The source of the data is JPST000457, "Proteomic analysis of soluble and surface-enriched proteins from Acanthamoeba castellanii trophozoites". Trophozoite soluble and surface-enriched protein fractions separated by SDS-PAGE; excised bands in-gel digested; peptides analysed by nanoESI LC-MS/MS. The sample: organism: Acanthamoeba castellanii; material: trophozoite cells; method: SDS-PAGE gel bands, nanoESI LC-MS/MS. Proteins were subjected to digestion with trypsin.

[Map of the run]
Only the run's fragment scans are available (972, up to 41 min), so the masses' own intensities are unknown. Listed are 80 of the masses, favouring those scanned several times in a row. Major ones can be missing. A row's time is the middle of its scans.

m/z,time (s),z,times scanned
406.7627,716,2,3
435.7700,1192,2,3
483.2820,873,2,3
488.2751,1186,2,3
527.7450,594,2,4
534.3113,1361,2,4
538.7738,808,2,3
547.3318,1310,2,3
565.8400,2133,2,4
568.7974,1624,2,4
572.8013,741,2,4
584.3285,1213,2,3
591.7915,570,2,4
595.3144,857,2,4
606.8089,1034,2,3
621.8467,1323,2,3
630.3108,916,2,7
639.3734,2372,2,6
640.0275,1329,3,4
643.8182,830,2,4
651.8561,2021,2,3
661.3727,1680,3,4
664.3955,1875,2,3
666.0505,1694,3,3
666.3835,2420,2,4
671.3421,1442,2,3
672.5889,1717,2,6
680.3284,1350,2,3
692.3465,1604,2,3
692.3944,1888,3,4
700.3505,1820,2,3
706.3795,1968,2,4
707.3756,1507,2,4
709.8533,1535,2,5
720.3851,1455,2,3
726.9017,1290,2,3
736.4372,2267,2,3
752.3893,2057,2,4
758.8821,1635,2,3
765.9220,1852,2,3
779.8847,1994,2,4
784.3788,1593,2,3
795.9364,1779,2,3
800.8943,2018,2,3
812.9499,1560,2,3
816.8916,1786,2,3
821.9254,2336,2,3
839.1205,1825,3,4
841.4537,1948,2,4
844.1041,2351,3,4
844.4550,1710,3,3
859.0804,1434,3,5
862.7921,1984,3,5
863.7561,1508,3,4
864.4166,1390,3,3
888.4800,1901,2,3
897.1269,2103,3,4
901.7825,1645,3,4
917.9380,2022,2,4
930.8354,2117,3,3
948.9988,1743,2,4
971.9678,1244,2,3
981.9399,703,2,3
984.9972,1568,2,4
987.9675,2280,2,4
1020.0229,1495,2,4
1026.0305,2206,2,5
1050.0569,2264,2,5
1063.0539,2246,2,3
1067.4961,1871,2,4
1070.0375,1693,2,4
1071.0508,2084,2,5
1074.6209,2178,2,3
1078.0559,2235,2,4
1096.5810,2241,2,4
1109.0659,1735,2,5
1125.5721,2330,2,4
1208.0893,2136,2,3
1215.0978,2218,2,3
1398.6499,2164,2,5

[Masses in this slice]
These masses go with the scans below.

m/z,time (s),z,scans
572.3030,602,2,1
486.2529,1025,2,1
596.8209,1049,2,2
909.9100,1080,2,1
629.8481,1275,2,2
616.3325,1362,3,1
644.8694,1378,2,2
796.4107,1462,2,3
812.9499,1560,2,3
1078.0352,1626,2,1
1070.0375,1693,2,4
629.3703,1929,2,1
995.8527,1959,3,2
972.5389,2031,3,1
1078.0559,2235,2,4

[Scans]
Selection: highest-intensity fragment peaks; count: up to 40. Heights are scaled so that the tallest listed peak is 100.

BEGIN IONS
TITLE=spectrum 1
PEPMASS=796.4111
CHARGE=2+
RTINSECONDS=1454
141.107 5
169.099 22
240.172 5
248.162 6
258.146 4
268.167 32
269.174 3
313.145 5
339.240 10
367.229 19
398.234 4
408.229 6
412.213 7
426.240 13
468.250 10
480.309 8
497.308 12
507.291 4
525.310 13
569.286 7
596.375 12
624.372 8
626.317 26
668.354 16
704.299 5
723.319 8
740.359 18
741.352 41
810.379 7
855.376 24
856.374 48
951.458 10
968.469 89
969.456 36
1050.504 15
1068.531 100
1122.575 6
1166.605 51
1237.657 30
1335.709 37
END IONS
Interpretation: SGLPAVVIDNGTGYTK [99%]
Peak annotations: y9 at 968.469 | y11 at 1166.605 | GLP internal at 268.167 | y12 at 1237.657 | y6 at 626.317 | y8 at 855.376 | PA internal at 169.099 | PAVV internal at 367.229 | y7 at 740.359 | y10-NH3 at 1050.504 | b6 at 525.310 | b5 at 426.240 | a6 at 497.308 | a7 at 596.375 | y9-NH3 at 951.458 | y4 at 468.250 | y7-NH3 at 723.319 | b7 at 624.372 | y5 at 569.286 | b5-H2O at 408.229 | y2 at 248.162 | b6-H2O at 507.291 | b3 at 258.146 | GLP internal M+1 at 269.174

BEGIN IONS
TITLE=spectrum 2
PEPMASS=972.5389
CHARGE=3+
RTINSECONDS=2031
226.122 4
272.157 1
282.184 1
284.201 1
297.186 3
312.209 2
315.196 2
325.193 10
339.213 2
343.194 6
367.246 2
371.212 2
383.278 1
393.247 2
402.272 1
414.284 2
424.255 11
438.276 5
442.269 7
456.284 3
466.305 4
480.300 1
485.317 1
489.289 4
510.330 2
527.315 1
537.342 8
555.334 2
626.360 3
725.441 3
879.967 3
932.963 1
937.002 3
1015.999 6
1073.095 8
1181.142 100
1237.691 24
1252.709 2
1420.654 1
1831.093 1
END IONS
Interpretation: GATVLLPAVFTSPIRPDVVQEVHSALAK [85%]
Peak annotations: y22++ at 1181.142 | y23++ at 1237.691 | b5-H2O at 424.255 | b6-H2O at 537.342 | b5 at 442.269 | SALA internal at 343.194 | y5 at 489.289 | y7 at 725.441 | y6 at 626.360 | y16++ at 879.967 | b6 at 555.334 | PIR internal at 367.246 | LPA internal at 282.184 | ATV internal at 272.157 | y4 at 402.272

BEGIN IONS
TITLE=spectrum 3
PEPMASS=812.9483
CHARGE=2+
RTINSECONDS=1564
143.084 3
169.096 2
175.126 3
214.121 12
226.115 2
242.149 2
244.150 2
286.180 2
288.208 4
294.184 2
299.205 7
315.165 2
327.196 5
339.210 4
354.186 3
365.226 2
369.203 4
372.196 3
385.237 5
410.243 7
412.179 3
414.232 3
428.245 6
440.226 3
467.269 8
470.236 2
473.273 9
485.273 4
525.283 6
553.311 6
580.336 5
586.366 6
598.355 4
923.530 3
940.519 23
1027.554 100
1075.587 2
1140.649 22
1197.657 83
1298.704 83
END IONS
Interpretation: AAALTGLSEPQIANIR [99%]
Peak annotations: y9 at 1027.554 | y11 at 1197.657 | y12 at 1298.704 | y8 at 940.519 | y10 at 1140.649 | b3 at 214.121 | y4 at 473.273 | b6-H2O at 467.269 | b5-H2O at 410.243 | a4 at 299.205 | y5 at 586.366 | b5 at 428.245 | b4 at 327.196 | b7-H2O at 580.336 | b6 at 485.273 | y2 at 288.208 | b7 at 598.355 | y8-NH3 at 923.530 | b2 at 143.084 | QI internal at 242.149 | ALT internal at 286.180 | PQ internal at 226.115

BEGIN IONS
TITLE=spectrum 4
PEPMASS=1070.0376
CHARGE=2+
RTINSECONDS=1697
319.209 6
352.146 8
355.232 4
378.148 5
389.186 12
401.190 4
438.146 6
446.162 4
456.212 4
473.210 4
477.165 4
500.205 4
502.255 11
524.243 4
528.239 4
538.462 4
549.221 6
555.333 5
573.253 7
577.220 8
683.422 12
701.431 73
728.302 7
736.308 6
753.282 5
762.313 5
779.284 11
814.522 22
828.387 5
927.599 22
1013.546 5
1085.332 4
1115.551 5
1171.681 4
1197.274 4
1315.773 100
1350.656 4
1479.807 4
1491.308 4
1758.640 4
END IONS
Interpretation: MGYAGNTEPQYIIPTAIATK [90%]
Peak annotations: y12 at 1315.773 | y7 at 701.431 | y8 at 814.522 | y9 at 927.599 | PQY internal at 389.186 | y7-H2O at 683.422 | b6-NH3 at 577.220 | b3 at 352.146 | y3 at 319.209 | PTAIAT internal at 555.333 | TEPQ internal at 456.212

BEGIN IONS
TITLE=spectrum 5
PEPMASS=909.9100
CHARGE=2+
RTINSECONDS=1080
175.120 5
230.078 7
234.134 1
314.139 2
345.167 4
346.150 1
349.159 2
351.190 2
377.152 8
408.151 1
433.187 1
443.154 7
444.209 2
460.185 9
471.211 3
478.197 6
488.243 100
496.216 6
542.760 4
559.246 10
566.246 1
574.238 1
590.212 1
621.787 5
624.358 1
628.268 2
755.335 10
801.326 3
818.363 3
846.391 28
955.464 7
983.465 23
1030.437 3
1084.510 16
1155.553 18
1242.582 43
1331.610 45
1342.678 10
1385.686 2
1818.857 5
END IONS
Interpretation: DNFTVSATHGSVDPSER [99%]
Peak annotations: y4 at 488.243 | b13 at 1331.610 | y12 at 1242.582 | y8 at 846.391 | y9 at 983.465 | y11 at 1155.553 | y10 at 1084.510 | b11++ at 559.246 | b4-H2O at 460.185 | b3 at 377.152 | b2 at 230.078 | b9-H2O at 955.464 | b4 at 478.197 | y12++ at 621.787 | parent at 1818.857 | y1 at 175.120 | y10++ at 542.760 | b8-H2O at 818.363 | b10 at 1030.437 | y4-NH3 at 471.211 | a3 at 349.159 | PSE internal at 314.139

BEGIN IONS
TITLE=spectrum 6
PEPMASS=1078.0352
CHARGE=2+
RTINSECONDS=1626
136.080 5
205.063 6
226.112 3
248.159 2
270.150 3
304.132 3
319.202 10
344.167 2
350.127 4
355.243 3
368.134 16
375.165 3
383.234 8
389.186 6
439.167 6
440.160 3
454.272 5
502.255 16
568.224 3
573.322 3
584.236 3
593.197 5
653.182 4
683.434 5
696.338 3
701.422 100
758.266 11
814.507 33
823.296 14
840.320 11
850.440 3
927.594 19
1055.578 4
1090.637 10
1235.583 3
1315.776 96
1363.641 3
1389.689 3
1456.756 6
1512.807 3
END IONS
Relative to scan 4, the neutral mass is about 16.00 Da heavier. Recurring here: scan 4's y3, y7, y8, y9 and y12. Moved by the same mass: that scan's b3 to 368.134.
Interpretation: M(+15.99)GYAGNTEPQYIIPTAIATK [99%]
Peak annotations: y7 at 701.422 | y12 at 1315.776 | y8 at 814.507 | y9 at 927.594 | b3 at 368.134 | b8-NH3 at 823.296 | b8 at 840.320 | y10 at 1090.637 | y3 at 319.202 | IPTA internal at 383.234 | b4 at 439.167 | PQY internal at 389.186 | b2 at 205.063 | PTAIA internal at 454.272 | y7-H2O at 683.434 | b6-NH3 at 593.197 | b3-H2O at 350.127 | PTA internal at 270.150 | b3-CH4SO at 304.132 | b4-CH4SO at 375.165 | y16-NH3++ at 850.440 | y2 at 248.159

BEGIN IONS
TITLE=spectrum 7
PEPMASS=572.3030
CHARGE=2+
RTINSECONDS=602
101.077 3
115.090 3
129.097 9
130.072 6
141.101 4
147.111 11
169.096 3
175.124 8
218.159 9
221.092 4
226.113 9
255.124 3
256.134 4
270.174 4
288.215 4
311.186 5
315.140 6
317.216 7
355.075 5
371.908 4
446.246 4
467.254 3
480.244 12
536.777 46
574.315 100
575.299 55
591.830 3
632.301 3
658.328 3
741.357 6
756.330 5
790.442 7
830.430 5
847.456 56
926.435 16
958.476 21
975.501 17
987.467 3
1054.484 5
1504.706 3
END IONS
Interpretation: APQGSKEEVAK [99%]
Peak annotations: y8 at 847.456 | y5 at 575.299 | y10++ at 536.777 | y9-NH3 at 958.476 | y9 at 975.501 | b9 at 926.435 | y1 at 147.111 | y2 at 218.159 | PQ internal at 226.113 | y7 at 790.442 | y3 at 317.216 | y8-NH3 at 830.430 | y4 at 446.246 | a2 at 141.101 | b2 at 169.096

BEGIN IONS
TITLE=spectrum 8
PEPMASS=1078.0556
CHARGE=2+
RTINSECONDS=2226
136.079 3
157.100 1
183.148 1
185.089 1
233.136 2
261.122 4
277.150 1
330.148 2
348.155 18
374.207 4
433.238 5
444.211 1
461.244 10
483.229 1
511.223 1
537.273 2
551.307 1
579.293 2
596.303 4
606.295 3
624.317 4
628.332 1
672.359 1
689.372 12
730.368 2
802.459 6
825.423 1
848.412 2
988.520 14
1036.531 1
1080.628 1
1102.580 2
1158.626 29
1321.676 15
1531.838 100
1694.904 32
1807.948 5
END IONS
Interpretation: SPYIYPLYGLGELPQAFAR [99%]
Peak annotations: y14 at 1531.838 | y15 at 1694.904 | y11 at 1158.626 | b3 at 348.155 | y12 at 1321.676 | y9 at 988.520 | y6 at 689.372 | b4 at 461.244 | y7 at 802.459 | a4 at 433.238 | y16 at 1807.948 | PYI internal at 374.207 | b5 at 624.317 | PY internal at 261.122 | a5 at 596.303 | b5-H2O at 606.295 | immonium Y at 136.079 | b3-H2O at 330.148 | PYIY internal at 537.273 | b2 at 185.089 | b9-H2O at 1036.531 | y6-NH3 at 672.359 | a2 at 157.100 | YI internal at 277.150 | y10++ at 551.307

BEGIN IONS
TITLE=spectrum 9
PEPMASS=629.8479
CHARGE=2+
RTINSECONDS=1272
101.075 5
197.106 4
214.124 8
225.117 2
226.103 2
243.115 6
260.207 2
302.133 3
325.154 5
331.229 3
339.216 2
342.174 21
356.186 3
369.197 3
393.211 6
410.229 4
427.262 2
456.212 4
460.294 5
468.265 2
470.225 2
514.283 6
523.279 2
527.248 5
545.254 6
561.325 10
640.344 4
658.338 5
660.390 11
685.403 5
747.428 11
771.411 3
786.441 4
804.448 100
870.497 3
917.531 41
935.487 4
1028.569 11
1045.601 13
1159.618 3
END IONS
Interpretation: VNQIGSVTEAIK [99%]
Peak annotations: y8 at 804.448 | y9 at 917.531 | b3 at 342.174 | y10 at 1045.601 | y6 at 660.390 | y10-NH3 at 1028.569 | y7 at 747.428 | y5 at 561.325 | b2 at 214.124 | y10-H2O++ at 514.283 | b3-NH3 at 325.154 | y4 at 460.294 | y8-H2O at 786.441 | y3 at 331.229 | TEA internal at 302.133 | y11 at 1159.618 | y10++ at 523.279

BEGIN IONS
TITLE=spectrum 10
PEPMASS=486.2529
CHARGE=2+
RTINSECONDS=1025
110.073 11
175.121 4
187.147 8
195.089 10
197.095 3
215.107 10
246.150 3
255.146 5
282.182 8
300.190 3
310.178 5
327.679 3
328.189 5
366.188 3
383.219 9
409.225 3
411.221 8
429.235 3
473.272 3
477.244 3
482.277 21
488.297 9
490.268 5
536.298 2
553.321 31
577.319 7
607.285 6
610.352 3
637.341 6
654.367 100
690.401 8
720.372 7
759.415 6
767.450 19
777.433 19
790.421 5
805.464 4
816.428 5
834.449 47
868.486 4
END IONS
Interpretation: HGSLGFTPR [99%]
Peak annotations: y8 at 834.449 | y7 at 777.433 | immonium H at 110.073 | b2 at 195.089 | y6 at 690.401 | y5 at 577.319 | y7-H2O at 759.415 | y2-NH3 at 255.146 | y1 at 175.121 | y8-NH3++ at 409.225

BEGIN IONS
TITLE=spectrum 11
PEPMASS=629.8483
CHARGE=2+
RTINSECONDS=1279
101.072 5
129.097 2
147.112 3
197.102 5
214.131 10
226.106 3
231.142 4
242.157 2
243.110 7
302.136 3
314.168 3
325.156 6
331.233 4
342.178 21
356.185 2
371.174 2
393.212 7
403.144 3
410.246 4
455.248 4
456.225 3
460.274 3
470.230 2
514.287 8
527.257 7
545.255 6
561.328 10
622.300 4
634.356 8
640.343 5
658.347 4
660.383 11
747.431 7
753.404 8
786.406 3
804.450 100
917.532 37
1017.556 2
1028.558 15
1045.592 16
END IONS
The same precursor as scan 9 and at about the same time. Recurring here: that scan's b3, y3, y5, y6, y7, y8, y9 and y10.
Interpretation: VNQIGSVTEAIK [99%]
Peak annotations: y8 at 804.450 | y9 at 917.532 | b3 at 342.178 | y10 at 1045.592 | y10-NH3 at 1028.558 | y6 at 660.383 | y5 at 561.328 | y10-H2O++ at 514.287 | NQ internal at 243.110 | y7 at 747.431 | b3-NH3 at 325.156 | immonium Q at 101.072 | y3 at 331.233 | TEA internal at 302.136 | y4 at 460.274 | EAI internal at 314.168 | y1 at 147.112

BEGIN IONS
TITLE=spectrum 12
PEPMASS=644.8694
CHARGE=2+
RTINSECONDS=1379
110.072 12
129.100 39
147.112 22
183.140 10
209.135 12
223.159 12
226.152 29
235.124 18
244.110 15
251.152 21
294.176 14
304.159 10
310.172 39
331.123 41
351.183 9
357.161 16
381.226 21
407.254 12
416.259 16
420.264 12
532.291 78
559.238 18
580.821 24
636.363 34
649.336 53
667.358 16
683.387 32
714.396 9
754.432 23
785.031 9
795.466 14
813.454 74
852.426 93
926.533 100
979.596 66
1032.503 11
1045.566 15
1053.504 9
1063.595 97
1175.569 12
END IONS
Interpretation: KPHLTAFLAYK [99%]
Peak annotations: y8 at 926.533 | y9 at 1063.595 | y9++ at 532.291 | y7 at 813.454 | b9 at 979.596 | y1-H2O at 129.100 | y2 at 310.172 | parent-NH3++ at 636.363 | b2 at 226.152 | y10++ at 580.821 | y1 at 147.112 | y3 at 381.226 | HL internal at 251.152 | PHLTAF internal at 667.358 | y9-H2O at 1045.566 | b7 at 795.466 | immonium H at 110.072 | HL-CO internal at 223.159 | b2-NH3 at 209.135

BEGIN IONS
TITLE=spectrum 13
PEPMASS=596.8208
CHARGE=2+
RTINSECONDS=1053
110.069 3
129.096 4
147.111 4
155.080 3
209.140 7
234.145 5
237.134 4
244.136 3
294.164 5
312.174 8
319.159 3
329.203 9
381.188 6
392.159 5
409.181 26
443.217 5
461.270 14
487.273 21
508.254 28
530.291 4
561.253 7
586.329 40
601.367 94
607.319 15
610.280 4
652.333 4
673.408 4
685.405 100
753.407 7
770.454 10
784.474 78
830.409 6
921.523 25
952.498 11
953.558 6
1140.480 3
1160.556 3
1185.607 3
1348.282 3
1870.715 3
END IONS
Interpretation: DGVHVVVGTPGR [99%]
Peak annotations: y7 at 685.405 | y8 at 784.474 | y6 at 586.329 | b5 at 508.254 | b4 at 409.181 | y9 at 921.523 | y5 at 487.273 | b6 at 607.319 | y9++ at 461.270 | y3 at 329.203 | y3-NH3 at 312.174 | VH-CO internal at 209.140 | a4 at 381.188 | VH internal at 237.134 | y11-H2O++ at 530.291 | immonium H at 110.069 | a3 at 244.136 | PG internal at 155.080

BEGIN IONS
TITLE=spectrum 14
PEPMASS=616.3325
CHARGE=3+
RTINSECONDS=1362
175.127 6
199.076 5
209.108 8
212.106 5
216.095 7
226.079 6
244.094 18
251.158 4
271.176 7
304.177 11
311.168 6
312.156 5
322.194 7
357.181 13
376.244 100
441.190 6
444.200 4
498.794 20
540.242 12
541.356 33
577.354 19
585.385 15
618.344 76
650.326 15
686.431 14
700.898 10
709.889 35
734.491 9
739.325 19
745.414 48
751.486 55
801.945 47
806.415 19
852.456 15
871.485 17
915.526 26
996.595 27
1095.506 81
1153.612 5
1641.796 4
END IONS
Interpretation: NELAQHLSSDPLPLRR at M+1 [90%]
Peak annotations: y6++ at 376.244 | b10 at 1095.506 | y6 at 751.486 | y13++ at 745.414 | y14++ at 801.945 | y12++ at 709.889 | y4 at 541.356 | y10++ at 577.354 | b7 at 806.415 | b2 at 244.094 | b3 at 357.181 | y12-H2O++ at 700.898 | y6-NH3 at 734.491 | a2 at 216.095 | y4++ at 271.176 | b2-H2O at 226.079

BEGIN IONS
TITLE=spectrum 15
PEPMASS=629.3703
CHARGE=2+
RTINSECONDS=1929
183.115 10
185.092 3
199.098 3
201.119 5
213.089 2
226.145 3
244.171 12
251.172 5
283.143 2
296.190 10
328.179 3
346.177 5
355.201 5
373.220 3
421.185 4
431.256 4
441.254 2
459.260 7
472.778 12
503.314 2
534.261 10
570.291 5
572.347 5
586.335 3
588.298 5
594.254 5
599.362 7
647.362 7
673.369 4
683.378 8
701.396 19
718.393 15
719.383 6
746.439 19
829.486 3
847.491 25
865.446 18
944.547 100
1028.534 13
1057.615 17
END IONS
Interpretation: VTLPTFILEPK [99%]
Peak annotations: y8 at 944.547 | y7 at 847.491 | PTFILE internal at 701.396 | y6 at 746.439 | y9 at 1057.615 | y8++ at 472.778 | y2 at 244.171 | b3-H2O at 296.190 | b2-H2O at 183.115 | LPTF internal at 459.260 | y5 at 599.362 | b2 at 201.119 | PTFIL internal at 572.347 | y3-H2O at 355.201 | PTF internal at 346.177 | y7-H2O at 829.486 | y3 at 373.220

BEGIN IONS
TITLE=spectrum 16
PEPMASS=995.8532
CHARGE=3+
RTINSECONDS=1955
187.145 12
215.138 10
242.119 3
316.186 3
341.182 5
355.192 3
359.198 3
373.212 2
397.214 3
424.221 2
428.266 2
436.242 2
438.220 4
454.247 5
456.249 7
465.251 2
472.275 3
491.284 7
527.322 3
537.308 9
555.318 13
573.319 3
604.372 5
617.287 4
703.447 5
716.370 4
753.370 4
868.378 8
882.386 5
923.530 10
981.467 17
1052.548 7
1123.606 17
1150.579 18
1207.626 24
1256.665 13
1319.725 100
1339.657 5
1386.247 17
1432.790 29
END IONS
Interpretation: TLTGTVIDSGDGVTHVIPVAEGYVIGSSIK [90%]
Peak annotations: y13 at 1319.725 | y14 at 1432.790 | y23++ at 1150.579 | y11 at 1123.606 | y28++ at 1386.247 | y25++ at 1256.665 | b6-H2O at 555.318 | a2 at 187.145 | b2 at 215.138 | y9 at 923.530 | b5-H2O at 456.249 | y10 at 1052.548 | y5 at 491.284 | y7 at 703.447 | y6 at 604.372 | PVAEGY internal at 617.287 | b6 at 573.319 | b4-H2O at 355.192 | PVAE internal at 397.214 | b3 at 316.186 | TGTV internal at 359.198 | b4 at 373.212

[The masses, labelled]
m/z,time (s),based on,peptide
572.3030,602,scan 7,APQGSKEEVAK
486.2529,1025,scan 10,HGSLGFTPR
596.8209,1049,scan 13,DGVHVVVGTPGR
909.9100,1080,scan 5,DNFTVSATHGSVDPSER
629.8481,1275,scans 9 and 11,VNQIGSVTEAIK
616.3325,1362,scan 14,NELAQHLSSDPLPLRR at M+1
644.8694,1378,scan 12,KPHLTAFLAYK
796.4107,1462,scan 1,SGLPAVVIDNGTGYTK
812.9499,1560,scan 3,AAALTGLSEPQIANIR
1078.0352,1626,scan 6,M(+15.99)GYAGNTEPQYIIPTAIATK
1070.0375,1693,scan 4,MGYAGNTEPQYIIPTAIATK
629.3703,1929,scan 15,VTLPTFILEPK
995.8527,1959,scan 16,TLTGTVIDSGDGVTHVIPVAEGYVIGSSIK
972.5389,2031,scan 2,GATVLLPAVFTSPIRPDVVQEVHSALAK
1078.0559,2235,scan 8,SPYIYPLYGLGELPQAFAR